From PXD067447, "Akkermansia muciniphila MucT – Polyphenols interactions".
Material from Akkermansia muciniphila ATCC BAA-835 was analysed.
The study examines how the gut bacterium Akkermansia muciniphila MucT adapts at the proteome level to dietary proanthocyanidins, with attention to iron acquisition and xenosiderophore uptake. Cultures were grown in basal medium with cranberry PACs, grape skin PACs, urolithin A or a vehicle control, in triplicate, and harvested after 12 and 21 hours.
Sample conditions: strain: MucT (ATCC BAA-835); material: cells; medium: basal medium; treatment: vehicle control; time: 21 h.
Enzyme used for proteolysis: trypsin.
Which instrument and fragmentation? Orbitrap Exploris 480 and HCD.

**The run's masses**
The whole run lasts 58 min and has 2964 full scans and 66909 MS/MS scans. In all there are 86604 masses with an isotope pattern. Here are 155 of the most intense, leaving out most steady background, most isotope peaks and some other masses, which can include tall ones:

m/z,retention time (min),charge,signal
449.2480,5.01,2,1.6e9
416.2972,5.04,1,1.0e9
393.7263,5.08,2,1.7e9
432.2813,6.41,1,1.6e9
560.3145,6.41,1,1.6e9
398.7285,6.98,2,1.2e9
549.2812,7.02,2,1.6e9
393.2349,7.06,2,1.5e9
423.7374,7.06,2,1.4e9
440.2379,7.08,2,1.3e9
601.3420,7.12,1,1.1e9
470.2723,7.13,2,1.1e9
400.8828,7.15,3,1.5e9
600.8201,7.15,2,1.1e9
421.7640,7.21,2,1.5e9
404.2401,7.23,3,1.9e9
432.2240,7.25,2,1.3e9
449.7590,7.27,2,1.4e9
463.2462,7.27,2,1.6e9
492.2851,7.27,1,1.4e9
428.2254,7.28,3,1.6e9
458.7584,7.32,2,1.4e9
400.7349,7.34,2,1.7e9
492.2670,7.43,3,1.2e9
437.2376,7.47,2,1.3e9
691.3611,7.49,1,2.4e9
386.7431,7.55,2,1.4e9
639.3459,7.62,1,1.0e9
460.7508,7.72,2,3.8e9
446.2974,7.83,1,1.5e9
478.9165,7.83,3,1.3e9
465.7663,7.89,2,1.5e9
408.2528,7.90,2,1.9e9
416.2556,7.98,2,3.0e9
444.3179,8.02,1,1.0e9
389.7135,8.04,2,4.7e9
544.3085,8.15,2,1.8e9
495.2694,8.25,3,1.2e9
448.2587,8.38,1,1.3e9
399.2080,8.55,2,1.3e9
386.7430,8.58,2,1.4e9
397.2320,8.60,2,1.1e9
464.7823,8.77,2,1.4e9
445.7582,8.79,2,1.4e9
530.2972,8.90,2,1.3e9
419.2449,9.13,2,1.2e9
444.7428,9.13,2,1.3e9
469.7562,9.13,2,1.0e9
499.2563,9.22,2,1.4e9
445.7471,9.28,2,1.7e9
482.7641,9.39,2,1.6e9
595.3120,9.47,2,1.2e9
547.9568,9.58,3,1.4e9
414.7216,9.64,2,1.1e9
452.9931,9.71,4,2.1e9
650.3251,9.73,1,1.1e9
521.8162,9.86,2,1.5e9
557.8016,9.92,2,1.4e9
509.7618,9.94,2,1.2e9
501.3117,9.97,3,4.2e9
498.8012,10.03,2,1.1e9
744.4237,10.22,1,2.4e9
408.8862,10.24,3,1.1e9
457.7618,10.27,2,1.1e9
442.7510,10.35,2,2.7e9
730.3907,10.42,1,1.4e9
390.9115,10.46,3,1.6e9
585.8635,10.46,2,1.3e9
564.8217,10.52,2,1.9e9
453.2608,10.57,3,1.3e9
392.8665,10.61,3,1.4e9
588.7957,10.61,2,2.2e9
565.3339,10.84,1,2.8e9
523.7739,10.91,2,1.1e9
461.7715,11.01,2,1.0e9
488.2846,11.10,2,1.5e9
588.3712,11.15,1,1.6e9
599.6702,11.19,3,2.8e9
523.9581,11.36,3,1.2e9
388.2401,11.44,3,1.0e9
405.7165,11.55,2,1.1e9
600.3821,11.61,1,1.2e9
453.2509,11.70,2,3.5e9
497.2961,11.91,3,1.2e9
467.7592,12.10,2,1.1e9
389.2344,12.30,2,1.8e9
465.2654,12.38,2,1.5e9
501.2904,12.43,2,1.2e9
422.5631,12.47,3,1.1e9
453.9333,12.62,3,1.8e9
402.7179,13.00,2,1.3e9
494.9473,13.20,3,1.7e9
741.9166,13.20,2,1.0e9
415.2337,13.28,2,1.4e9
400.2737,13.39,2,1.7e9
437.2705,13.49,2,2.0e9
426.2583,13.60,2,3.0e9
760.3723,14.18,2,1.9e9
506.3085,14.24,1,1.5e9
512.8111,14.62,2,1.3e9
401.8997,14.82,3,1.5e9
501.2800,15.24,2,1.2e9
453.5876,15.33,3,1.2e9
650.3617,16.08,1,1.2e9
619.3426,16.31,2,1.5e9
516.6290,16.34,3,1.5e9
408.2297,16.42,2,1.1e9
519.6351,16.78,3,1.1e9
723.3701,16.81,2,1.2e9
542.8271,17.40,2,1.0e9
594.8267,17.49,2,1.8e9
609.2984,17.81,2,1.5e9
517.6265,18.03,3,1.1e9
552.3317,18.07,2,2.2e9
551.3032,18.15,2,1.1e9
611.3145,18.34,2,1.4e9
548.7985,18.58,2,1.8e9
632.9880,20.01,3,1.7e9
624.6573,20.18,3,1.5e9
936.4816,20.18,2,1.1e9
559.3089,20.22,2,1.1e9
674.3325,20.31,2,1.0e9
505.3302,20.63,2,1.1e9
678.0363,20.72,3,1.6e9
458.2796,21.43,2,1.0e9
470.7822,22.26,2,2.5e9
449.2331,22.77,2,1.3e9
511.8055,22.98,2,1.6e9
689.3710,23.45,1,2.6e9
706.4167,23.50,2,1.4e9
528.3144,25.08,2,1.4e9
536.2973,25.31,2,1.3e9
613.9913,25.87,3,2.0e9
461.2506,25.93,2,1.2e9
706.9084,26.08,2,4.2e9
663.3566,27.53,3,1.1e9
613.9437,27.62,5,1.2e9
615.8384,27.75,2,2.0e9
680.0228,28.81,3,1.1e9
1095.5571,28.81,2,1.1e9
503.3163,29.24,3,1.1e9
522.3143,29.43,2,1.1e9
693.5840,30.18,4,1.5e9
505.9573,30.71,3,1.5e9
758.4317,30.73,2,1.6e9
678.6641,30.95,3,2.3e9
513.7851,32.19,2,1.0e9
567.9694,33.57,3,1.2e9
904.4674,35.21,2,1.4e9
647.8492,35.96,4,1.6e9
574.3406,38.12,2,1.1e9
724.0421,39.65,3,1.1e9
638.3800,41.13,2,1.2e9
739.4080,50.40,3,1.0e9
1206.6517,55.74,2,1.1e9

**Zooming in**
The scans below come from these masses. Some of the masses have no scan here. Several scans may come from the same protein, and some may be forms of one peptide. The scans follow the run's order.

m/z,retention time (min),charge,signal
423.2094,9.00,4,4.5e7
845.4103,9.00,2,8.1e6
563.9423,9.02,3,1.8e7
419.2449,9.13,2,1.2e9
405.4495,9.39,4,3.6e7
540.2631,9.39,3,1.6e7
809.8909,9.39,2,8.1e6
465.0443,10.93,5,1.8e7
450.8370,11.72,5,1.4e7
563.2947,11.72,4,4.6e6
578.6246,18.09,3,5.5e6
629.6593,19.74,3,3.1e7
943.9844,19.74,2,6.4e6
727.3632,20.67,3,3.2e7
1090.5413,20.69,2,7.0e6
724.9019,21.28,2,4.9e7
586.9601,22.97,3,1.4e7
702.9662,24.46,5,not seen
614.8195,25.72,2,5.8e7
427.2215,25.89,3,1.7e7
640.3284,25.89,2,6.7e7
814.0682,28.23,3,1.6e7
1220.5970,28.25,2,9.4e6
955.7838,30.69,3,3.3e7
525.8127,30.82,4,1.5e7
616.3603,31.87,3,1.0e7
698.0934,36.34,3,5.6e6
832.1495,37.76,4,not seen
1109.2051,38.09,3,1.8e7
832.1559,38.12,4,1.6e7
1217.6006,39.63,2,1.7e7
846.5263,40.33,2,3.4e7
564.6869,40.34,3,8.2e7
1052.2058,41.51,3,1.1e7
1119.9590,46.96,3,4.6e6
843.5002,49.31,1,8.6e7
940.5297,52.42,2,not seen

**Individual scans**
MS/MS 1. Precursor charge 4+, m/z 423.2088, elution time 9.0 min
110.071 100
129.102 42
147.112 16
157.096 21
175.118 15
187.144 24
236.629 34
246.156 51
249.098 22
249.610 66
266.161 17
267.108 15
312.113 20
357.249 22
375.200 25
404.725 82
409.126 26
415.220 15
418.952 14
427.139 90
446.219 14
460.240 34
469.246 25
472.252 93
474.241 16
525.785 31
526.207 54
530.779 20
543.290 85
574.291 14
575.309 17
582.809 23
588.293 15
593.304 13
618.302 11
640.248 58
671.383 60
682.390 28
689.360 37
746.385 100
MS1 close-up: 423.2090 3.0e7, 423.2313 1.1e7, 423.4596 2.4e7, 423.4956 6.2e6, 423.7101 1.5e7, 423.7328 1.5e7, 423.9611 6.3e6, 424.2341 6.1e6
Best candidate: HC[+71.0371]DVNIEHKAPEAR
Match confidence: 75%
From: Iron-sulfur cluster carrier protein (Amuc_2037, B2UP76), if the peptide is right
Explained peaks: {"imm H": 110.071, "y4": 472.252, "b3": 427.139, "y5": 543.290, "y7^2": 404.725, "y6": 671.383, "b5": 640.248, "b4": 526.207, "y2": 246.156, "y4^2": 236.629, "y12^3": 460.240, "y9^2": 525.785, "b3-H2O": 409.126, "y3": 375.200, "y8^2": 469.246, "y10^2": 582.809, "int EH-H2O": 249.098, "b2": 312.113, "int HK": 266.161, "int EH": 267.108, "y1": 175.118, "parent-NH3^4": 418.952, "y10-NH3^2": 574.291}

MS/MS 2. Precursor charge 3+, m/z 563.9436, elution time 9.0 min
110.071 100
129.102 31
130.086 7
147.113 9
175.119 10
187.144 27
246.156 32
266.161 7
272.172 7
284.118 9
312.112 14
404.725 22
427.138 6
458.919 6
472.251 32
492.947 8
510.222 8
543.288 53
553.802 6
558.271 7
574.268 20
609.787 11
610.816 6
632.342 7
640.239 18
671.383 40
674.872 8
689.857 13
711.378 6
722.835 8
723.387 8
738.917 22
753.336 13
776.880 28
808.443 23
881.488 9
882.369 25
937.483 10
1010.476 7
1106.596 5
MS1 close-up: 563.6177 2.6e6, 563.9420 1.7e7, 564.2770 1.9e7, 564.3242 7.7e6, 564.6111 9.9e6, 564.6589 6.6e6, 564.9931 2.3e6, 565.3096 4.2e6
Best candidate: HC[+71.0371]DVNIEHKAPEAR
Match confidence: 90%
From: Iron-sulfur cluster carrier protein (Amuc_2037, B2UP76)
Explained peaks: {"imm H": 110.071, "y5": 543.288, "y6": 671.383, "y4": 472.251, "y2": 246.156, "y13^2": 776.880, "b7": 882.369, "y7": 808.443, "y7^2": 404.725, "b9^2": 574.268, "b2": 312.112, "b6": 753.336, "y12^2": 689.857, "b10^2": 609.787, "y8": 937.483, "y1": 175.119, "a2": 284.118, "b8^2": 510.222, "b12^2": 722.835, "y11^2": 632.342, "int HK": 266.161, "parent-NH3^3": 558.271, "b3": 427.138}

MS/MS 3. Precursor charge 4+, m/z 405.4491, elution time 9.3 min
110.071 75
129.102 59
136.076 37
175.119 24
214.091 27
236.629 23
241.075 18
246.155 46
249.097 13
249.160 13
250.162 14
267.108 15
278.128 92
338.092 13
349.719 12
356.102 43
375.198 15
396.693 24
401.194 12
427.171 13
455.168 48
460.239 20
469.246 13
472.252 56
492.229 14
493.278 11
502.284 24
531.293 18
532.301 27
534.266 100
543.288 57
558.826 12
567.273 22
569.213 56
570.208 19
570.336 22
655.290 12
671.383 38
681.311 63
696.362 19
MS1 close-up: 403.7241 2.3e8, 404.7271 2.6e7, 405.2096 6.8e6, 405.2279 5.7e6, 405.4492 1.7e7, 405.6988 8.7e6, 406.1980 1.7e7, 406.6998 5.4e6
Against scan 2, this peptide measures about 71.04 Da lighter. Recurring here: that scan's y1, y2, y4, y5 and y6. Shifted by that mass: scan 2's b2 to 241.075, b3 to 356.102.
Best candidate: HCDVNIEHKAPEAR
Match confidence: 99%
From: Iron-sulfur cluster carrier protein (Amuc_2037, B2UP76)
Explained peaks: {"imm H": 110.071, "y5": 543.288, "y4": 472.252, "b5": 569.213, "b4": 455.168, "y2": 246.155, "b3": 356.102, "y6": 671.383, "y1": 175.119, "y4^2": 236.629, "y12^3": 460.239, "b2": 241.075, "int EH": 267.108, "y3": 375.198, "int EH-H2O": 249.097, "b3-H2O": 338.092, "y8^2": 469.246, "parent-NH3^4": 401.194}

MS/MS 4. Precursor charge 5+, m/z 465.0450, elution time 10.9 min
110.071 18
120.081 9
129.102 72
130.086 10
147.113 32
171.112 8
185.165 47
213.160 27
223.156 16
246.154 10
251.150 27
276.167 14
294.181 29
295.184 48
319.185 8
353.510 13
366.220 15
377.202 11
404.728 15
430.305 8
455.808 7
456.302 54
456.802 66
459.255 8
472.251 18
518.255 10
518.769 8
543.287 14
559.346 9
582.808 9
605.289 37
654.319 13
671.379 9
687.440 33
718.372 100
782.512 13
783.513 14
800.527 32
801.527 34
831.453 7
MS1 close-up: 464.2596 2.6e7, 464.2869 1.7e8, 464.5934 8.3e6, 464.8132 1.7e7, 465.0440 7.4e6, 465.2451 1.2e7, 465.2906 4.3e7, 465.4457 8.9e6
Best candidate: HLPGVKHC[+71.0371]DVNIEHKAPEAR
Match confidence: 35%
From: Iron-sulfur cluster carrier protein (Amuc_2037, B2UP76), if the peptide is right
Explained peaks: {"b2": 251.150, "imm H": 110.071, "y4": 472.251, "a2": 223.156, "y7^2": 404.728, "y5": 543.287, "b9^3": 353.510, "y2": 246.154, "y13^3": 518.255, "y6": 671.379, "y10^2": 582.808}

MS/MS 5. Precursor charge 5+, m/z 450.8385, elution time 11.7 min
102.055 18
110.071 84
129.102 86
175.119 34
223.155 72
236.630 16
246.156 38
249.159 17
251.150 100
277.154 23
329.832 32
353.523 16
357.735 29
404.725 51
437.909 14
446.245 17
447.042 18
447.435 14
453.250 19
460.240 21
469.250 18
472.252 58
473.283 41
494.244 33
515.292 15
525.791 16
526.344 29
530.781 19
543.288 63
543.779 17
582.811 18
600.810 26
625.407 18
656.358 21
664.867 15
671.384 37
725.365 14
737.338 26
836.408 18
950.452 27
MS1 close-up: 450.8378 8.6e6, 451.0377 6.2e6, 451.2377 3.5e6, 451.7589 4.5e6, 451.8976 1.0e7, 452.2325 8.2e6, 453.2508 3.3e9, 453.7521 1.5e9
Relative to scan 3, this peptide measures about 631.39 Da heavier. Shared peaks include that scan's y1, y2, y4, y4^2, y5, y6, y8^2 and y12^3.
Best candidate: HLPGVKHCDVNIEHKAPEAR
Match confidence: 99%
From: Iron-sulfur cluster carrier protein (Amuc_2037, B2UP76)
Explained peaks: {"b2": 251.150, "imm H": 110.071, "a2": 223.155, "y5": 543.288, "y4": 472.252, "y7^2": 404.725, "y2": 246.156, "y6": 671.384, "y1": 175.119, "b9^2": 494.244, "b9^3": 329.832, "y12^3": 460.240, "y8^2": 469.250, "y10^2": 582.811, "imm E": 102.055, "b10^2": 543.779, "y4^2": 236.630, "y9^2": 525.791, "parent-NH3^5": 447.435}

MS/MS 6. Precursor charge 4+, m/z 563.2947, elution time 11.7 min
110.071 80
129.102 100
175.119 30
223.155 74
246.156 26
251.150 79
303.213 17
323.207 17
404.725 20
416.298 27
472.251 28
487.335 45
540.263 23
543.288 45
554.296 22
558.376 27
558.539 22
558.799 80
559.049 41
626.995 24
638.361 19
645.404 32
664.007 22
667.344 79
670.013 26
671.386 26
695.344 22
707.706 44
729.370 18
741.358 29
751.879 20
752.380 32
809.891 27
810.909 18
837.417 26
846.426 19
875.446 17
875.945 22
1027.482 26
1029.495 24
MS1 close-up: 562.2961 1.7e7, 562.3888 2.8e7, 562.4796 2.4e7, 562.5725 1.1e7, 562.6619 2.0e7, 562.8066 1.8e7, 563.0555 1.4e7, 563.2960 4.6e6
The same neutral mass as scan 5, in a different charge state and at about the same time. Shared peaks include scan 5's b2, y1, y2, y4, y5, y6 and y7^2.
Best candidate: HLPGVKHCDVNIEHKAPEAR
Match confidence: 90%
From: Iron-sulfur cluster carrier protein (Amuc_2037, B2UP76)
Explained peaks: {"imm H": 110.071, "b2": 251.150, "y18^3": 667.344, "a2": 223.155, "y5": 543.288, "y1": 175.119, "y13^2": 741.358, "y4": 472.251, "y14^2": 809.891, "y6": 671.386, "y2": 246.156, "y14^3": 540.263, "y7^2": 404.725}

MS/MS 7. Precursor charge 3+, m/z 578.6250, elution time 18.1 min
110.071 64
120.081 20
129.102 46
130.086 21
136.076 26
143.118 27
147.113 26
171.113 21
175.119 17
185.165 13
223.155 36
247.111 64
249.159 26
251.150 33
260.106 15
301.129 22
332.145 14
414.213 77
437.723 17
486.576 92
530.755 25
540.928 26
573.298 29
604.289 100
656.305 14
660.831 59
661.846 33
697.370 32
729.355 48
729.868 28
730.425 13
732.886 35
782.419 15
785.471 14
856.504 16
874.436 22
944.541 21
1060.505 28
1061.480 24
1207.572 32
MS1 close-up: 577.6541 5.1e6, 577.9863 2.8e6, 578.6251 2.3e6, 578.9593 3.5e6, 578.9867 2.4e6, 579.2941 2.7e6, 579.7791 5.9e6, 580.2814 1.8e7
Best candidate: IYHIFGEGGGEREAAK
Match confidence: 90%
From: Iron-sulfur cluster carrier protein (Amuc_2037, B2UP76)
Explained peaks: {"y12^2": 604.289, "y14^3": 486.576, "b3": 414.213, "imm H": 110.071, "y13^2": 660.831, "y14^2": 729.355, "y1-H2O": 129.102, "int HI-CO": 223.155, "int HI": 251.150, "y12": 1207.572, "y11": 1060.505, "imm Y": 136.076, "y15^3": 540.928, "a2": 249.159, "y1": 147.113, "y11^2": 530.755, "y9": 874.436, "int YH": 301.129, "y1-NH3": 130.086, "imm F": 120.081, "y9^2": 437.723}

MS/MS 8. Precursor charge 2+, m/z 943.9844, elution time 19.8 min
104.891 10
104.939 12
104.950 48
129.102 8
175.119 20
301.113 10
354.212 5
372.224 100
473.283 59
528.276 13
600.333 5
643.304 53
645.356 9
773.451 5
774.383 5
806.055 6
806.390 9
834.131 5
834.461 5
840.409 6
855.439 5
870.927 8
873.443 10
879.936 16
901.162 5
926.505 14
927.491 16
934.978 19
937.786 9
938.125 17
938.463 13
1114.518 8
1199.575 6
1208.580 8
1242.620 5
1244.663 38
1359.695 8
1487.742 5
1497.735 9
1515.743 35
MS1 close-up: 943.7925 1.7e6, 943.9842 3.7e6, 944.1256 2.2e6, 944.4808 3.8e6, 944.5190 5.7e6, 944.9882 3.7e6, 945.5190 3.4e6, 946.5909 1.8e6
Best candidate: KGINDDPSTWKSSVPGAK
Match confidence: 90%
From: Iron-sulfur cluster carrier protein (Amuc_2037, B2UP76)
Explained peaks: {"y4": 372.224, "b6": 643.304, "y12": 1244.663, "b14": 1515.743, "parent-H2O^2": 934.978, "y17^2": 879.936, "b5": 528.276, "b14-H2O": 1497.735, "y7": 645.356, "y1-H2O": 129.102, "b10": 1114.518, "y13": 1359.695, "b17^2": 870.927, "b11": 1242.620, "a14": 1487.742, "y8": 773.451, "y4-H2O": 354.212}

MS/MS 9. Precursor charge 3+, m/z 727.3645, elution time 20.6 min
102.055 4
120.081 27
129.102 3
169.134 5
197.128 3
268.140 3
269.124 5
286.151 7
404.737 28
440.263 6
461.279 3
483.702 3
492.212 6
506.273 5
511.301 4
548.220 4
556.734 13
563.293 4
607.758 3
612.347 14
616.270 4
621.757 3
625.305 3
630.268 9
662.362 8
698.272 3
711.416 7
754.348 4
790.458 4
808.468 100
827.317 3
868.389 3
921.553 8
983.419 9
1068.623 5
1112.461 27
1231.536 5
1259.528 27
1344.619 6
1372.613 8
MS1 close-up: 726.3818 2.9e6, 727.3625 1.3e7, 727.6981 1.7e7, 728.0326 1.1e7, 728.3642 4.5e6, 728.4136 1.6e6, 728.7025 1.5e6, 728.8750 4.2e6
Best candidate: ERPGANENDEFIPVTAHGVK
Match confidence: 50%
Not ruled out: ERPGANENDEFLPVTAHGVK, probability 50%
From: Iron-sulfur cluster carrier protein (Amuc_2037, B2UP76)
Explained peaks, assuming the first: {"y8": 808.468, "y8^2": 404.737, "b10": 1112.461, "b11": 1259.528, "imm F": 120.081, "y6": 612.347, "b10^2": 556.734, "b9": 983.419, "b11^2": 630.268, "b12": 1372.613, "y9": 921.553, "b2": 286.151, "y7": 711.416, "y4": 440.263, "b9^2": 492.212, "a12": 1344.619, "int PV-CO": 169.134, "int PVTAH": 506.273, "b2-NH3": 269.124, "y10": 1068.623, "a11": 1231.536, "y8-H2O": 790.458, "int PVTAHG": 563.293, "a1": 102.055, "b10-NH3^2": 548.220, "b7": 754.348, "y5": 511.301, "b11-NH3^2": 621.757, "b8": 868.389, "int PV": 197.128, "b2-H2O": 268.140, "b6": 625.305, "b9-NH3^2": 483.702, "y1-H2O": 129.102, "y9^2": 461.279}

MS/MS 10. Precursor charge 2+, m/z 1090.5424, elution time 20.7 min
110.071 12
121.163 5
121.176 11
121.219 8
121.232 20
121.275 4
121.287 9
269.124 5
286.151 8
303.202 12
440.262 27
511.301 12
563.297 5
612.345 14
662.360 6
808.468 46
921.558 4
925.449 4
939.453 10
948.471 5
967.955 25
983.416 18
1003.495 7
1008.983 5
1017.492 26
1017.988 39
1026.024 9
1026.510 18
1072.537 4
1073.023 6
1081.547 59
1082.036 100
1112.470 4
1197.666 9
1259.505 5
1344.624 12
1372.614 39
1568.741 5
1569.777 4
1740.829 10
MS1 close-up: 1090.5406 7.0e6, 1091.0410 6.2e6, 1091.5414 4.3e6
Best candidate: ERPGANENDEFIPVTAHGVK
Match confidence: 50%
Not ruled out: ERPGANENDEFLPVTAHGVK, probability 50%
From: Iron-sulfur cluster carrier protein (Amuc_2037, B2UP76)
Explained peaks, assuming the first: {"parent-NH3^2": 1082.036, "parent-H2O^2": 1081.547, "y8": 808.468, "b19^2 M+1": 1017.988, "b12": 1372.614, "y4": 440.262, "b19^2": 1017.492, "b18^2": 967.955, "b9": 983.416, "y6": 612.345, "imm H": 110.071, "y3": 303.202, "a12": 1344.624, "y5": 511.301, "b16": 1740.829, "b17^2": 939.453, "y11": 1197.666, "y19^2": 1026.024, "b2": 286.151, "b14": 1568.741, "b2-NH3": 269.124, "int PVTAHG": 563.297, "b19-NH3^2": 1008.983, "b10": 1112.470, "y9": 921.558}

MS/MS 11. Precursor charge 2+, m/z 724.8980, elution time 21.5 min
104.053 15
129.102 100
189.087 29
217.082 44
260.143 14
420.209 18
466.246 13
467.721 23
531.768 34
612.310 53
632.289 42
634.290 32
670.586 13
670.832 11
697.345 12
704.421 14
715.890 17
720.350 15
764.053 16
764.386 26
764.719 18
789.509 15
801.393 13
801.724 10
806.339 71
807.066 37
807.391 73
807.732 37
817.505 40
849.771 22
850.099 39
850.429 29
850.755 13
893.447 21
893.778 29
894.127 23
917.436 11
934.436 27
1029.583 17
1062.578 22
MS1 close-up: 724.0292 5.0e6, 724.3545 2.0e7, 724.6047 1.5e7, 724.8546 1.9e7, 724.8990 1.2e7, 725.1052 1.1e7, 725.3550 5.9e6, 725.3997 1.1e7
Best candidate: PRLSIHLPDGSEK
Match confidence: 90%
From: FHA domain containing protein (Amuc_0726, B2UQ28)
Explained peaks: {"y1-H2O": 129.102, "y6": 632.289, "b7": 817.505, "y4": 420.209, "parent-H2O^2": 715.890, "b9": 1029.583, "a7": 789.509, "b6": 704.421}

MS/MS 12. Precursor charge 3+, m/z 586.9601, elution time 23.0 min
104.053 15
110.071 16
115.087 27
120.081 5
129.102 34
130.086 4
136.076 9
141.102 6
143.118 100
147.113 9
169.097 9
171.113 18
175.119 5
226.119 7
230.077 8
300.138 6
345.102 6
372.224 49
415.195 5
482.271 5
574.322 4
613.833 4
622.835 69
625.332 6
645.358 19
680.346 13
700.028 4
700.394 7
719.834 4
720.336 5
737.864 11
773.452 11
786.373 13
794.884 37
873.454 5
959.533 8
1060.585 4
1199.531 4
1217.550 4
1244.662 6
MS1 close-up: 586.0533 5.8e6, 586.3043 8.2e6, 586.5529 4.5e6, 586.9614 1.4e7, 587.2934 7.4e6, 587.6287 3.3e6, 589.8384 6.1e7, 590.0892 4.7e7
Compared with scan 8, the neutral mass is about 128.10 Da lighter. Shared peaks include scan 8's y4, y7, y8 and y12.
Best candidate: GINDDPSTWKSSVPGAK
Match confidence: 99%
From: Iron-sulfur cluster carrier protein (Amuc_2037, B2UP76)
Explained peaks: {"a2": 143.118, "y12^2": 622.835, "y4": 372.224, "y15^2": 794.884, "y1-H2O": 129.102, "y7": 645.358, "b2": 171.113, "y13^2": 680.346, "y15-NH3^2": 786.373, "y8": 773.452, "y14^2": 737.864, "y1": 147.113, "int ND": 230.077, "y9": 959.533, "int PGA": 226.119, "y12": 1244.662, "int NDD": 345.102, "y1-NH3": 130.086, "y10": 1060.585, "y12-H2O^2": 613.833}

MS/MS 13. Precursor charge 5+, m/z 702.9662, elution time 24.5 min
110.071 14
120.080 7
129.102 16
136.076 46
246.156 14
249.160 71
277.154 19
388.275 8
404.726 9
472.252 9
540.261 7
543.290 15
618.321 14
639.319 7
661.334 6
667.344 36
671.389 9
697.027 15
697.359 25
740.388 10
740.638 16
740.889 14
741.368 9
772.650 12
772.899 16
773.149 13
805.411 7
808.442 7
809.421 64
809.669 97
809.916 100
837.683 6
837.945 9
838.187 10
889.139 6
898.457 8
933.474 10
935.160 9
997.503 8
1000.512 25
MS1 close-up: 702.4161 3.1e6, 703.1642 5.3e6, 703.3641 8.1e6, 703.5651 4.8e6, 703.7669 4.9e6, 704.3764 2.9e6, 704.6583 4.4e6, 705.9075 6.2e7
Against scan 5, the neutral mass is about 1260.64 Da heavier. The peaks in common include that scan's y2, y4, y5, y6 and y7^2.
Best candidate: YIFEGVHGVMKHLPGVKHCDVNIEHKAPEAR
Match confidence: 90%
From: Iron-sulfur cluster carrier protein (Amuc_2037, B2UP76)
Explained peaks: {"a2": 249.160, "imm Y": 136.076, "y18^3": 667.344, "y18^2": 1000.512, "b2": 277.154, "y5": 543.290, "y28^5": 618.321, "imm H": 110.071, "y2": 246.156, "y4": 472.252, "y7^2": 404.726, "y6": 671.389, "y13^2": 741.368, "imm F": 120.080, "y7": 808.442, "y14^3": 540.261, "y24^3": 889.139}

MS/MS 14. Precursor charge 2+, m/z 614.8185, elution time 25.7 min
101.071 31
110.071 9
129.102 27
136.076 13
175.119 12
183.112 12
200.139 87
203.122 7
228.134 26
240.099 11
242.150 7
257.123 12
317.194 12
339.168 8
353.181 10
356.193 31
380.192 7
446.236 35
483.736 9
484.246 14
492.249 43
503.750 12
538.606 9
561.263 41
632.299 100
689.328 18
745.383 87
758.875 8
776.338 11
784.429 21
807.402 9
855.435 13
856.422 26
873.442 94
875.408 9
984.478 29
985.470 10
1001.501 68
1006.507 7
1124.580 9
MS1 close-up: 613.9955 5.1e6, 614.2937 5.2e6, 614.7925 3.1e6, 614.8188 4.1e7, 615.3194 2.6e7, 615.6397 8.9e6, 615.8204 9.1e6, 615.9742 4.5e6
Best candidate: NLQQLADEAAR
Match confidence: 99%
From: FHA domain containing protein (Amuc_0726, B2UQ28)
Explained peaks: {"y6": 632.299, "y8": 873.442, "y7": 745.383, "a2": 200.139, "y9": 1001.501, "y9-H2O^2": 492.249, "y5": 561.263, "y4": 446.236, "imm Q": 101.071, "b3": 356.193, "y9-NH3": 984.478, "b2": 228.134, "y8-NH3": 856.422, "b4": 484.246, "y8-H2O": 855.435, "y3": 317.194, "int QQ": 257.123, "y1": 175.119, "b3-NH3": 339.168, "int LQ": 242.150}

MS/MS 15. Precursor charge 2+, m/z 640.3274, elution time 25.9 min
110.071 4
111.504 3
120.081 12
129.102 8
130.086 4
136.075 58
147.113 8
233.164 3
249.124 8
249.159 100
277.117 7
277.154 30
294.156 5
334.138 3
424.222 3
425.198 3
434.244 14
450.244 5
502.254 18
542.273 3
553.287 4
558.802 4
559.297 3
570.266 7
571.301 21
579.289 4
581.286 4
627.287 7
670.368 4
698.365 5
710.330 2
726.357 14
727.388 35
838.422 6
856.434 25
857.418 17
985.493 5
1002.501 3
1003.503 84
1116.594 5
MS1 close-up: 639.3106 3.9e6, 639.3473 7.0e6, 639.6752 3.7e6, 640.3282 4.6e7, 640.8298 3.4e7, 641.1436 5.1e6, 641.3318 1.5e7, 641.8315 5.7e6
Best candidate: YIFEGVHGVMK
Match confidence: 99%
From: Iron-sulfur cluster carrier protein (Amuc_2037, B2UP76)
Explained peaks: {"a2": 249.159, "y9": 1003.503, "imm Y": 136.075, "y7": 727.388, "b2": 277.154, "y8": 856.434, "y5": 571.301, "y9^2": 502.254, "y4": 434.244, "imm F": 120.081, "y1": 147.113, "y1-H2O": 129.102, "int FE-CO": 249.124, "int FE": 277.117, "y8-H2O": 838.422, "y9-H2O": 985.493, "int GVH": 294.156, "y10": 1116.594, "y6": 670.368, "imm H": 110.071, "y10^2": 558.802, "y1-NH3": 130.086, "b3": 424.222, "int FEG": 334.138, "b9": 1002.501, "int HGVM": 425.198}

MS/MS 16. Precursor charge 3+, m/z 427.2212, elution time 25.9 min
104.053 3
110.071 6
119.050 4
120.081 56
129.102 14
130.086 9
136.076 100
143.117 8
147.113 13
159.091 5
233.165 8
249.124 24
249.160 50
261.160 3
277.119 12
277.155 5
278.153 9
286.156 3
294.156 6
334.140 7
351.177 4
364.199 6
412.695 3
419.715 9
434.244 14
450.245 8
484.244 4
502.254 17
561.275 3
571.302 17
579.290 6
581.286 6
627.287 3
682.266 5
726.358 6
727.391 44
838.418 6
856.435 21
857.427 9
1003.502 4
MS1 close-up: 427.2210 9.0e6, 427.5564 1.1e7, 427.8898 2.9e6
Same neutral mass as scan 15, at another charge and at about the same time. Recurring here: scan 15's b2, y1, y4, y5, y7, y8, y9 and y9^2.
Best candidate: YIFEGVHGVMK
Match confidence: 99%
From: Iron-sulfur cluster carrier protein (Amuc_2037, B2UP76)
Explained peaks: {"imm Y": 136.076, "imm F": 120.081, "a2": 249.160, "y7": 727.391, "int FE-CO": 249.124, "y8": 856.435, "y5": 571.302, "y9^2": 502.254, "y4": 434.244, "y1-H2O": 129.102, "y1": 147.113, "int FE": 277.119, "y1-NH3": 130.086, "y2": 278.153, "y8-H2O^2": 419.715, "int IF-CO": 233.165, "int FEG": 334.140, "y7^2": 364.199, "int GVH": 294.156, "imm H": 110.071, "y8-H2O": 838.418, "b2": 277.155, "y9": 1003.502, "int GVHG": 351.177, "int IF": 261.160, "y5^2": 286.156, "imm M": 104.053}

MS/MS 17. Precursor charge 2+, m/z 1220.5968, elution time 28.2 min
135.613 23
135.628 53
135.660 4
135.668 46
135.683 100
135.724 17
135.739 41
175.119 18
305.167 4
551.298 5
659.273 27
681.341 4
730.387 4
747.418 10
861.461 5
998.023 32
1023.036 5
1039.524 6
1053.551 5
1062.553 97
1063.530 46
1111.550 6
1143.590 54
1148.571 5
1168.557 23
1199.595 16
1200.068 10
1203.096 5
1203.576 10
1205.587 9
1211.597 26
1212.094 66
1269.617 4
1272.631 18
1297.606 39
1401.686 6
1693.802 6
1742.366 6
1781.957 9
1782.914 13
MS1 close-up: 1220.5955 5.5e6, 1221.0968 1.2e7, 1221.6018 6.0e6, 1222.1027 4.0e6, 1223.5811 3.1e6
Best candidate: SGGDEGRPVALEEPGQNPVSAAFR
Match confidence: 90%
From: Iron-sulfur cluster carrier protein (Amuc_2037, B2UP76)
Explained peaks: {"y20^2": 1062.553, "parent-NH3^2": 1212.094, "y11": 1143.590, "b13": 1297.606, "y19^2": 998.023, "b7": 659.273, "parent-H2O^2": 1211.597, "b12": 1168.557, "y12": 1272.631, "y1": 175.119, "y7": 747.418, "b17": 1693.802, "y21-NH3^2": 1111.550, "b11": 1039.524, "y13": 1401.686, "y8": 861.461, "y20-H2O^2": 1053.551, "y22^2": 1148.571, "y5": 551.298, "y7-NH3": 730.387, "a13": 1269.617}

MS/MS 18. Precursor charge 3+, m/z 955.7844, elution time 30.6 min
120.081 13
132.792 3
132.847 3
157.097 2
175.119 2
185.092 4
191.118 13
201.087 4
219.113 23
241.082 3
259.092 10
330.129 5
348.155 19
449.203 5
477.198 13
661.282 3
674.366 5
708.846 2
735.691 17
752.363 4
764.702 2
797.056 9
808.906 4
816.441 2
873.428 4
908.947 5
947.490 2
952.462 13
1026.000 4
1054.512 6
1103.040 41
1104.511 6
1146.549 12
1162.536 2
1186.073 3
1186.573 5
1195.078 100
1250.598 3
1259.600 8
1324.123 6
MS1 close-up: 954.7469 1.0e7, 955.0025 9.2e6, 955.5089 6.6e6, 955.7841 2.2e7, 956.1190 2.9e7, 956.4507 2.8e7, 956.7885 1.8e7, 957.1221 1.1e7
Best candidate: FAEEPSPGFSAELSGREEEAAPSIAMR
Match confidence: 99%
From: FHA domain containing protein (Amuc_0726, B2UQ28)
Explained peaks: {"y23^2": 1195.078, "y21^2": 1103.040, "b2": 219.113, "b3": 348.155, "b4": 477.198, "imm F": 120.081, "a2": 191.118, "y18^2": 952.462, "y22^2": 1146.549, "int EE": 259.092, "y24^2": 1259.600, "y25^2": 1324.123, "y20^2": 1054.512, "y23-NH3^2": 1186.573, "y6": 674.366, "int AEE": 330.129, "a4": 449.203, "y17^2": 908.947, "y19^2": 1026.000, "y15^2": 808.906, "y14^2": 752.363, "int AE": 201.087, "int PS": 185.092, "y16^2": 873.428, "int EE-H2O": 241.082, "y23-H2O^2": 1186.073, "y24-H2O^2": 1250.598, "b6": 661.282, "int PS-CO": 157.097, "y8": 816.441, "y1": 175.119, "y13^2": 708.846}

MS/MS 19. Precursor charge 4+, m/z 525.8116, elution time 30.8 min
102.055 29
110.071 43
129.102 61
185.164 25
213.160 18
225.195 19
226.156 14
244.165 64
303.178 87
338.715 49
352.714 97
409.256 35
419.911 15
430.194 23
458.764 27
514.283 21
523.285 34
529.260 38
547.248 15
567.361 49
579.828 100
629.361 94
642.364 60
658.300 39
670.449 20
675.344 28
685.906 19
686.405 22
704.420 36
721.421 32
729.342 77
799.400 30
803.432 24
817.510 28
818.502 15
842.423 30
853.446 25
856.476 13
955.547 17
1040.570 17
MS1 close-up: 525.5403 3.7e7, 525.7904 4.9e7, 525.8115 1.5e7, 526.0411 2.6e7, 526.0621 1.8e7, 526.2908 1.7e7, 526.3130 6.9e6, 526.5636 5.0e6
Best candidate: PRLSIHLPDGSEKTIVLPK
Match confidence: 90%
From: FHA domain containing protein (Amuc_0726, B2UQ28)
Explained peaks: {"b6^2": 352.714, "y2": 244.165, "y1-H2O": 129.102, "y12^2": 642.364, "b5": 567.361, "imm H": 110.071, "b6": 704.420, "b7^2": 409.256, "imm E": 102.055, "b7": 817.510, "b6-H2O": 686.405, "y6": 670.449, "y2-H2O": 226.156}
Further peaks fit a co-eluting peptide: KGDEVEAIVLEIKKEDQR (4+), giving y2 303.178, b4 430.194, b5 529.260, y4 547.248, b6 658.300, y5 675.344, b7 729.342, y6 803.432, b8 842.423

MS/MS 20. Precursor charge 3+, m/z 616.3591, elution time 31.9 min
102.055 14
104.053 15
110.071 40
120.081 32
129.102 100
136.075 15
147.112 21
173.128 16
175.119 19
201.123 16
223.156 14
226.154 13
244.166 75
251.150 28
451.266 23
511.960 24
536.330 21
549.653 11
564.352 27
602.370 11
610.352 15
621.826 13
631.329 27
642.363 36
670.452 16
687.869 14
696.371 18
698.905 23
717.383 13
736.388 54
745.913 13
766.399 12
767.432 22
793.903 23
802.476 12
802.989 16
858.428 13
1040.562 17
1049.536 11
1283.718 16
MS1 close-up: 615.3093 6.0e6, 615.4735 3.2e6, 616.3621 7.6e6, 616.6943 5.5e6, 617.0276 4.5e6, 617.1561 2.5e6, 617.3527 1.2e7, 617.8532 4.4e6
Against scan 19, this peptide measures about 253.16 Da lighter. The peaks in common include that scan's y2, y6 and y12^2. Shifted by that mass: that scan's b6 to 451.266 (b4 here), b7 to 564.352 (b5 here).
Best candidate: LSIHLPDGSEKTIVLPK
Match confidence: 99%
From: FHA domain containing protein (Amuc_0726, B2UQ28)
Explained peaks: {"y1-H2O": 129.102, "y2": 244.166, "imm H": 110.071, "y12^2": 642.363, "int IH": 251.150, "b5": 564.352, "b12-NH3^2": 631.329, "y14^3": 511.960, "y13^2": 698.905, "b4": 451.266, "y14^2": 767.432, "y1": 147.112, "y12": 1283.718, "y6": 670.452, "b2": 201.123, "a2": 173.128, "parent-H2O^3": 610.352, "b13-NH3^2": 687.869, "imm E": 102.055, "int IH-CO": 223.156, "b14^2": 745.913, "y2-H2O": 226.154, "b10": 1049.536, "y15^3": 549.653}

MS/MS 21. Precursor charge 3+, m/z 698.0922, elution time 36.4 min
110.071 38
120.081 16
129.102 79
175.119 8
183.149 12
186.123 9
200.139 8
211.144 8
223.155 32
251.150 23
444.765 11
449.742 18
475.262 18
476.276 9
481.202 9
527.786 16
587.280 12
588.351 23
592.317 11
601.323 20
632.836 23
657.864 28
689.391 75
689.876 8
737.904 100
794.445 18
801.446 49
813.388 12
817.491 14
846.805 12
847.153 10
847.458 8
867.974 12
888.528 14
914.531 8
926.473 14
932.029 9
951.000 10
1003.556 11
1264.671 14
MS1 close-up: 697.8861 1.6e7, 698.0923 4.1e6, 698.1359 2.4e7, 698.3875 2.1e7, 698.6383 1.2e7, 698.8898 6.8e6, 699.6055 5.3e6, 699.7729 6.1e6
Best candidate: EAAKLGVPLLGKIPLDISTR isolated at M+1
Match confidence: 60%
From: Iron-sulfur cluster carrier protein (Amuc_2037, B2UP76), if the peptide is right
Explained peaks: {"y7": 801.446, "y4": 476.276, "y1": 175.119, "y8": 914.531}

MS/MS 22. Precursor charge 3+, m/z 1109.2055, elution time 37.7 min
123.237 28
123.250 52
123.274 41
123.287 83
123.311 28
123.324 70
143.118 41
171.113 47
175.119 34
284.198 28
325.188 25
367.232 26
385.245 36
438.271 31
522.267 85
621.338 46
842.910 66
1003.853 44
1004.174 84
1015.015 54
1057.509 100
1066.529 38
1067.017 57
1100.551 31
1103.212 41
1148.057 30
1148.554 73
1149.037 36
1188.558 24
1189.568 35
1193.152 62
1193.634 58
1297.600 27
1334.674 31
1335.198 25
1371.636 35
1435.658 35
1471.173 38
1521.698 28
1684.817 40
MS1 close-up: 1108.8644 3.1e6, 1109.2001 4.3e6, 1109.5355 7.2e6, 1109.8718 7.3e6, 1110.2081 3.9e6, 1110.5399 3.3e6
Best candidate: SGGDEGRPVALEEPGQNPVSAAFRQVAEQCAR
Match confidence: 60%
From: Iron-sulfur cluster carrier protein (Amuc_2037, B2UP76), if the peptide is right
Explained peaks: {"y19^2": 1015.015, "parent-H2O^3": 1103.212, "y10-H2O": 1189.568, "y1": 175.119, "b13": 1297.600}

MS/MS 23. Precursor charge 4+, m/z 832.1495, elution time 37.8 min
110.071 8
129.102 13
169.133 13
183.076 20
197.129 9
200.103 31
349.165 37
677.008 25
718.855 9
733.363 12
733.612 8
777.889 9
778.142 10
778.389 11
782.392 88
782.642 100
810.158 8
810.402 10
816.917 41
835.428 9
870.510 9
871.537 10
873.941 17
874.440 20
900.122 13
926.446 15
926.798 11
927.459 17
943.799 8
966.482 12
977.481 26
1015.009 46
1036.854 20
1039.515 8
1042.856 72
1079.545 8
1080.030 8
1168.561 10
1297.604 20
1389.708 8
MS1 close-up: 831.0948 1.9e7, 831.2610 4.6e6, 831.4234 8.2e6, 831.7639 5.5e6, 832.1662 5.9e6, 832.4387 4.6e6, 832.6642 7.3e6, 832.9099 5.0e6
Relative to scan 17, this peptide measures about 885.39 Da heavier. Shared peaks include that scan's b11, b12 and b13.
Best candidate: SGGDEGRPVALEEPGQNPVSAAFRQVAEQCAR
Match confidence: 90%
From: Iron-sulfur cluster carrier protein (Amuc_2037, B2UP76)
Explained peaks: {"y19^2": 1015.009, "y15^2": 816.917, "y3": 349.165, "y19^3": 677.008, "b13": 1297.604, "y16^2 M+1": 874.440, "y16^2": 873.941, "b10": 926.446, "y18^2": 966.482, "y31^4": 810.402, "b12": 1168.561, "y13^2": 718.855, "b11": 1039.515}

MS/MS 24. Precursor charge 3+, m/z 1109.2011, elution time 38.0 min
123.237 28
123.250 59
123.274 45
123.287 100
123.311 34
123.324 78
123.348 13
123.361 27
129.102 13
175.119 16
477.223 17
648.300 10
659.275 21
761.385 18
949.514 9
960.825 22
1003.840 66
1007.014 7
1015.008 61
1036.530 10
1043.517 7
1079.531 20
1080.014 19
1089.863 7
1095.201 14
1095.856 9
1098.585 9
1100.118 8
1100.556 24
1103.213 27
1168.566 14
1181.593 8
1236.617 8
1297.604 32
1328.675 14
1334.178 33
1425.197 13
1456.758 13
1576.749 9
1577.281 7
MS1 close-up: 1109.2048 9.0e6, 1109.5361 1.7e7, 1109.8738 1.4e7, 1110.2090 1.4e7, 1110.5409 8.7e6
Same neutral mass as scan 23, at another charge and at about the same time. The peaks in common include that scan's b12, b13 and y19^2.
Best candidate: SGGDEGRPVALEEPGQNPVSAAFRQVAEQCAR
Match confidence: 60%
From: Iron-sulfur cluster carrier protein (Amuc_2037, B2UP76), if the peptide is right
Explained peaks: {"y19^2": 1015.008, "y25^2": 1334.178, "b13": 1297.604, "parent-H2O^3": 1103.213, "b7": 659.275, "y20^2": 1079.531, "y4": 477.223, "y1": 175.119, "b12": 1168.566, "b28^2": 1425.197, "y9-NH3": 1043.517}

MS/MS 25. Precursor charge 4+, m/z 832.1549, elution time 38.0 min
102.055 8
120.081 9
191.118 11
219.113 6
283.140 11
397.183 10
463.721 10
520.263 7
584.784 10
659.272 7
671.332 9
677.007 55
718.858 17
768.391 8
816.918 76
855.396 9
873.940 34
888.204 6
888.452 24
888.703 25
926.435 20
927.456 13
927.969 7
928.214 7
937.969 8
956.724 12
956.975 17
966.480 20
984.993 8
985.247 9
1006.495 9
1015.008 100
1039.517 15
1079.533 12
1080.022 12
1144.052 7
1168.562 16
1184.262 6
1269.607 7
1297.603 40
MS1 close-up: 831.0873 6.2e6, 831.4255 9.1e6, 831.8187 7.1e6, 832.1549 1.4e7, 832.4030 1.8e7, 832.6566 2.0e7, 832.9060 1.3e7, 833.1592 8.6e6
Same precursor as scan 23 and at about the same time. The peaks in common include scan 23's b12, b13, y13^2, y15^2, y16^2, y18^2, y19^2 and y19^3.
Best candidate: SGGDEGRPVALEEPGQNPVSAAFRQVAEQCAR
Match confidence: 90%
From: Iron-sulfur cluster carrier protein (Amuc_2037, B2UP76)
Explained peaks: {"y19^2": 1015.008, "y15^2": 816.918, "y19^3": 677.007, "b13": 1297.603, "y16^2": 873.940, "b10": 926.435, "y18^2": 966.480, "y13^2": 718.858, "b12": 1168.562, "b11": 1039.517, "y20^2": 1079.533, "int AF-CO": 191.118, "int PGQ": 283.140, "int PGQN": 397.183, "b10^2": 463.721, "b12^2": 584.784, "imm F": 120.081, "b9": 855.396, "y19-NH3^2": 1006.495, "imm E": 102.055, "y14^2": 768.391, "y17^2": 937.969, "y21^2": 1144.052, "a13": 1269.607, "b7": 659.272, "b11^2": 520.263, "int AF": 219.113}

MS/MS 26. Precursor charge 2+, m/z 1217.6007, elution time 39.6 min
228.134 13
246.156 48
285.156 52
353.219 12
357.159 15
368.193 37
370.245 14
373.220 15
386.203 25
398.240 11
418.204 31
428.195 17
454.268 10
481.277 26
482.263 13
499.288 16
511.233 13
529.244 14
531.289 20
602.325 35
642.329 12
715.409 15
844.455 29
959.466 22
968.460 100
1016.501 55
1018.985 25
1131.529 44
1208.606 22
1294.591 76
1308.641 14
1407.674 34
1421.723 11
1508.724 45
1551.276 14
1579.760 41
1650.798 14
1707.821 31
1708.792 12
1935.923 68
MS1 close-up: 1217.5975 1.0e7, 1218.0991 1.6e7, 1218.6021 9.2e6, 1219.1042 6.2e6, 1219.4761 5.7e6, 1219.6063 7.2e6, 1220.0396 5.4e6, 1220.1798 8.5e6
Best candidate: INGLTPMGAATLYDGDEIALGDAR
Match confidence: 99%
From: FHA domain containing protein (Amuc_0726, B2UQ28)
Explained peaks: {"y19^2": 968.460, "y12": 1294.591, "y19": 1935.923, "y10": 1016.501, "b3": 285.156, "y2": 246.156, "y14": 1508.724, "y11": 1131.529, "y15": 1579.760, "y6": 602.325, "y13": 1407.674, "y4": 418.204, "y17": 1707.821, "y8": 844.455, "b5-H2O": 481.277, "y20^2": 1018.985, "int NGLT": 386.203, "parent-H2O^2": 1208.606, "y5": 531.289, "int PMGAA": 428.195, "b5": 499.288, "y7": 715.409, "int PMGA": 357.159, "y16": 1650.798, "a4": 370.245, "int PMGAAT": 529.244, "b2": 228.134, "b5-NH3": 482.263, "b4": 398.240}

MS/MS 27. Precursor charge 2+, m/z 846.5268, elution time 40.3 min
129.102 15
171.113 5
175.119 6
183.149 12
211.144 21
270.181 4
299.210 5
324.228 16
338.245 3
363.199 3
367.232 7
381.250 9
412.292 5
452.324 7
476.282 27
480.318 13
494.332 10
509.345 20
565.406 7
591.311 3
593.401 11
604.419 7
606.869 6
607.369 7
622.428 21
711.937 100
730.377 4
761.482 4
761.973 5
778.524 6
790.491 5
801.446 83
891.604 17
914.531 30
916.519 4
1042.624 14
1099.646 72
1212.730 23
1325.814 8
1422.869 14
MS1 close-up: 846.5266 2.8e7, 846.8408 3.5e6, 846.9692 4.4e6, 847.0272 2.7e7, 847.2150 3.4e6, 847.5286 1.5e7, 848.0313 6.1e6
Best candidate: LGVPLLGKIPLDISTR
Match confidence: 99%
From: Iron-sulfur cluster carrier protein (Amuc_2037, B2UP76)
Explained peaks: {"y13^2": 711.937, "y7": 801.446, "y10": 1099.646, "y8": 914.531, "y4": 476.282, "y11": 1212.730, "int PL": 211.144, "int PLLGKI": 622.428, "int PLLGK": 509.345, "b9": 891.604, "int PLL": 324.228, "y13": 1422.869, "y9": 1042.624, "b5": 480.318, "int PL-CO": 183.149, "b6": 593.401, "b8-NH3^2": 381.250, "y12": 1325.814, "a6": 565.406, "b4": 367.232, "a5": 452.324, "y11^2 M+1": 607.369, "y11^2": 606.869, "y1": 175.119, "b8": 778.524, "b2": 171.113, "int LGK": 299.210, "int LLGK": 412.292, "b3": 270.181, "y5": 591.311, "y3": 363.199}

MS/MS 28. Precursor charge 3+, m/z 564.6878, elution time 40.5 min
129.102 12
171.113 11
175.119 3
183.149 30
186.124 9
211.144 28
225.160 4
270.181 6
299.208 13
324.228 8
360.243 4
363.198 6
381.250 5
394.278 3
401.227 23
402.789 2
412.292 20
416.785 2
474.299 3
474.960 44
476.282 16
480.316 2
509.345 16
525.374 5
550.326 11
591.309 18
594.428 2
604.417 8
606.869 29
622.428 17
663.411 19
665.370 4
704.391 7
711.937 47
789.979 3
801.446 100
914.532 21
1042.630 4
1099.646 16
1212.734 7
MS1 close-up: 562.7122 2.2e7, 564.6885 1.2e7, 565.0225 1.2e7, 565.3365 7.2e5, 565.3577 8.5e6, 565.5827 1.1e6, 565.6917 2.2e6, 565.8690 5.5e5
Same neutral mass as scan 27, in a different charge state and at about the same time. Shared peaks include scan 27's y5, y7, y8, y9, y10, y11, y11^2 and y13^2.
Best candidate: LGVPLLGKIPLDISTR
Match confidence: 99%
From: Iron-sulfur cluster carrier protein (Amuc_2037, B2UP76)
Explained peaks: {"y7": 801.446, "y13^2": 711.937, "y13^3": 474.960, "int PL-CO": 183.149, "y11^2": 606.869, "int PL": 211.144, "y7^2": 401.227, "y8": 914.532, "int LLGK": 412.292, "y12^2": 663.411, "y5": 591.309, "int PLLGKI": 622.428, "y4": 476.282, "y10": 1099.646, "int PLLGK": 509.345, "int LGK": 299.208, "b2": 171.113, "y10^2": 550.326, "int GK": 186.124, "int PLL": 324.228, "y6": 704.391, "y11": 1212.734, "b3": 270.181, "y3": 363.198, "b8-NH3^2": 381.250, "y9": 1042.630, "y15^2": 789.979, "y1": 175.119, "b5": 480.316}

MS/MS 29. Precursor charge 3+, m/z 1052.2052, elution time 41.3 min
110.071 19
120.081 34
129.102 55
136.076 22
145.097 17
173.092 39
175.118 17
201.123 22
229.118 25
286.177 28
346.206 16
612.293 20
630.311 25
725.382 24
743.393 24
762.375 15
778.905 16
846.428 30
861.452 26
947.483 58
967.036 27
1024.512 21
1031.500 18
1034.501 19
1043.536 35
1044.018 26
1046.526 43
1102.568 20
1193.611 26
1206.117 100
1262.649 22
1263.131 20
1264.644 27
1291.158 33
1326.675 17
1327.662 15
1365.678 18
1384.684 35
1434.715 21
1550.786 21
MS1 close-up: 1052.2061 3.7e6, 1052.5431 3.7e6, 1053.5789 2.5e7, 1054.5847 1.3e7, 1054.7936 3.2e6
Best candidate: none found
A peptide near this m/z would explain some peaks: TALTDAGLPDIGEHLVGQTAFVTGASDVAGAAK (3+), giving b2 173.092, b3 286.177, y4 346.206, b7 630.311, b8 743.393, y10 846.428, y11 947.483, y13 1193.611, y17 1550.786

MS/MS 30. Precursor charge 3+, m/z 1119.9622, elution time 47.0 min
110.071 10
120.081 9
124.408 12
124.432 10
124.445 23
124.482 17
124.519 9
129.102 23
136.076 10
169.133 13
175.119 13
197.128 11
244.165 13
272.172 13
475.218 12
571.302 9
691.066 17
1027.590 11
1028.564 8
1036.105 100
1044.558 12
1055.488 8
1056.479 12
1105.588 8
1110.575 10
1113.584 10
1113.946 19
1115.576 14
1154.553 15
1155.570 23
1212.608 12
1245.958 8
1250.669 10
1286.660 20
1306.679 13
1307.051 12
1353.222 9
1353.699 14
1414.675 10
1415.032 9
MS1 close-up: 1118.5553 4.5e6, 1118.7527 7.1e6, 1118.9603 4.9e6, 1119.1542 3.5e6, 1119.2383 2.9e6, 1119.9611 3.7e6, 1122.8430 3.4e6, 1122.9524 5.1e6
Best candidate: LLSMGLLINESDPVAVRGPLATRYVQQFLR isolated at M+1
Match confidence: 60%
From: Iron-sulfur cluster carrier protein (Amuc_2037, B2UP76), if the peptide is right
Explained peaks: {"y18^2": 1036.105, "b12": 1286.660, "parent-NH3^3": 1113.946, "y1": 175.119, "y23-NH3^2": 1306.679, "y18-NH3^2": 1027.590, "imm Y": 136.076, "imm F": 120.081}

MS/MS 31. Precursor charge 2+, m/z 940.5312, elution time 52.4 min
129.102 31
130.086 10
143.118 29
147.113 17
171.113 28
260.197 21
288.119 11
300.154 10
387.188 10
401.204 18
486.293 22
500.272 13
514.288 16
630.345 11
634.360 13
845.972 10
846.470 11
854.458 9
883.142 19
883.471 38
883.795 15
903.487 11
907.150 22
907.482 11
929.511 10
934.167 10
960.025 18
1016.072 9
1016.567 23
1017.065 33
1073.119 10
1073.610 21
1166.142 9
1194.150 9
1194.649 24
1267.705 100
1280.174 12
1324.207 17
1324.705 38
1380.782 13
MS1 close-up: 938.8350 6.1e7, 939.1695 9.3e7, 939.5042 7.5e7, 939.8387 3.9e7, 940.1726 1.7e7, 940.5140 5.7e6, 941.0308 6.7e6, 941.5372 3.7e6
Best candidate: VTGELLPLQWLGIESPK
Match confidence: 90%
From: FHA domain containing protein (Amuc_0726, B2UQ28)
Explained peaks: {"y11": 1267.705, "y1-H2O": 129.102, "int TGEL": 401.204, "y1": 147.113, "b5": 500.272, "y12": 1380.782, "y11^2": 634.360, "y6": 630.345, "int TGE": 288.119, "y1-NH3": 130.086, "y8": 929.511, "int GEL": 300.154, "b4": 387.188}

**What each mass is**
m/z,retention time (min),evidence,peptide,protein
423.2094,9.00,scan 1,HC[+71.0371]DVNIEHKAPEAR (uncertain),"Iron-sulfur cluster carrier protein (B2UP76), if the peptide is right"
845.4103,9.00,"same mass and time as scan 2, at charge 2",HC[+71.0371]DVNIEHKAPEAR,Iron-sulfur cluster carrier protein (B2UP76)
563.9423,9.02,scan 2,HC[+71.0371]DVNIEHKAPEAR,Iron-sulfur cluster carrier protein (B2UP76)
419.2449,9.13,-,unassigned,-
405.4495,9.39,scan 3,HCDVNIEHKAPEAR,Iron-sulfur cluster carrier protein (B2UP76)
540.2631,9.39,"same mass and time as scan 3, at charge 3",HCDVNIEHKAPEAR,Iron-sulfur cluster carrier protein (B2UP76)
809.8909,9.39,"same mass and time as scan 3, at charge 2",HCDVNIEHKAPEAR,Iron-sulfur cluster carrier protein (B2UP76)
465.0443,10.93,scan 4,HLPGVKHC[+71.0371]DVNIEHKAPEAR (only a guess),"Iron-sulfur cluster carrier protein (B2UP76), if the peptide is right"
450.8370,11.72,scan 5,HLPGVKHCDVNIEHKAPEAR,Iron-sulfur cluster carrier protein (B2UP76)
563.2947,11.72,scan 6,HLPGVKHCDVNIEHKAPEAR,Iron-sulfur cluster carrier protein (B2UP76)
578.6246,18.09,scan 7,IYHIFGEGGGEREAAK,Iron-sulfur cluster carrier protein (B2UP76)
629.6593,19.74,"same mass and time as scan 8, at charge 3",KGINDDPSTWKSSVPGAK,Iron-sulfur cluster carrier protein (B2UP76)
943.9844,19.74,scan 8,KGINDDPSTWKSSVPGAK,Iron-sulfur cluster carrier protein (B2UP76)
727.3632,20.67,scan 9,ERPGANENDEFIPVTAHGVK (I or L uncertain),Iron-sulfur cluster carrier protein (B2UP76)
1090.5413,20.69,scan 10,ERPGANENDEFIPVTAHGVK (I or L uncertain),Iron-sulfur cluster carrier protein (B2UP76)
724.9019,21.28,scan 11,PRLSIHLPDGSEK,FHA domain containing protein (B2UQ28)
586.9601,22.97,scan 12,GINDDPSTWKSSVPGAK,Iron-sulfur cluster carrier protein (B2UP76)
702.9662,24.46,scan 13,YIFEGVHGVMKHLPGVKHCDVNIEHKAPEAR,Iron-sulfur cluster carrier protein (B2UP76)
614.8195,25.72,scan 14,NLQQLADEAAR,FHA domain containing protein (B2UQ28)
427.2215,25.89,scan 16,YIFEGVHGVMK,Iron-sulfur cluster carrier protein (B2UP76)
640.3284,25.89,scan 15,YIFEGVHGVMK,Iron-sulfur cluster carrier protein (B2UP76)
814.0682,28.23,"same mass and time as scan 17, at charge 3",SGGDEGRPVALEEPGQNPVSAAFR,Iron-sulfur cluster carrier protein (B2UP76)
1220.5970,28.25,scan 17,SGGDEGRPVALEEPGQNPVSAAFR,Iron-sulfur cluster carrier protein (B2UP76)
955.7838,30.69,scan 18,FAEEPSPGFSAELSGREEEAAPSIAMR,FHA domain containing protein (B2UQ28)
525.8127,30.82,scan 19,PRLSIHLPDGSEKTIVLPK,FHA domain containing protein (B2UQ28)
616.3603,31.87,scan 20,LSIHLPDGSEKTIVLPK,FHA domain containing protein (B2UQ28)
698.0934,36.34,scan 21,EAAKLGVPLLGKIPLDISTR isolated at M+1 (uncertain),"Iron-sulfur cluster carrier protein (B2UP76), if the peptide is right"
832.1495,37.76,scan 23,SGGDEGRPVALEEPGQNPVSAAFRQVAEQCAR,Iron-sulfur cluster carrier protein (B2UP76)
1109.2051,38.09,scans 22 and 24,SGGDEGRPVALEEPGQNPVSAAFRQVAEQCAR (uncertain),"Iron-sulfur cluster carrier protein (B2UP76), if the peptide is right"
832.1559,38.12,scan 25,SGGDEGRPVALEEPGQNPVSAAFRQVAEQCAR,Iron-sulfur cluster carrier protein (B2UP76)
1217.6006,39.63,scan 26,INGLTPMGAATLYDGDEIALGDAR,FHA domain containing protein (B2UQ28)
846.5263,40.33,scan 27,LGVPLLGKIPLDISTR,Iron-sulfur cluster carrier protein (B2UP76)
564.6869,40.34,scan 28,LGVPLLGKIPLDISTR,Iron-sulfur cluster carrier protein (B2UP76)
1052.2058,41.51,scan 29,unassigned,-
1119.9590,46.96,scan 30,LLSMGLLINESDPVAVRGPLATRYVQQFLR isolated at M+1 (uncertain),"Iron-sulfur cluster carrier protein (B2UP76), if the peptide is right"
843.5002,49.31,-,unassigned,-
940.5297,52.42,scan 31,VTGELLPLQWLGIESPK,FHA domain containing protein (B2UQ28)

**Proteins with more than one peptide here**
- Scans 2, 3, 5, 6, 7, 8, 9, 10, 12, 13, 15, 16, 17, 23, 25, 27 and 28: 11 peptides of Iron-sulfur cluster carrier protein (Amuc_2037, B2UP76). These scans cover residues 61-109, 161-180 and 290-353 of its 358 residues. Scans 1, 4, 21, 22, 24 and 30 may belong here too.
- Scans 11, 14, 18, 19, 20, 26 and 31: 7 peptides of FHA domain containing protein (Amuc_0726, B2UQ28). These scans cover residues 2-20, 70-93, 96-133 and 165-181 of its 198 residues.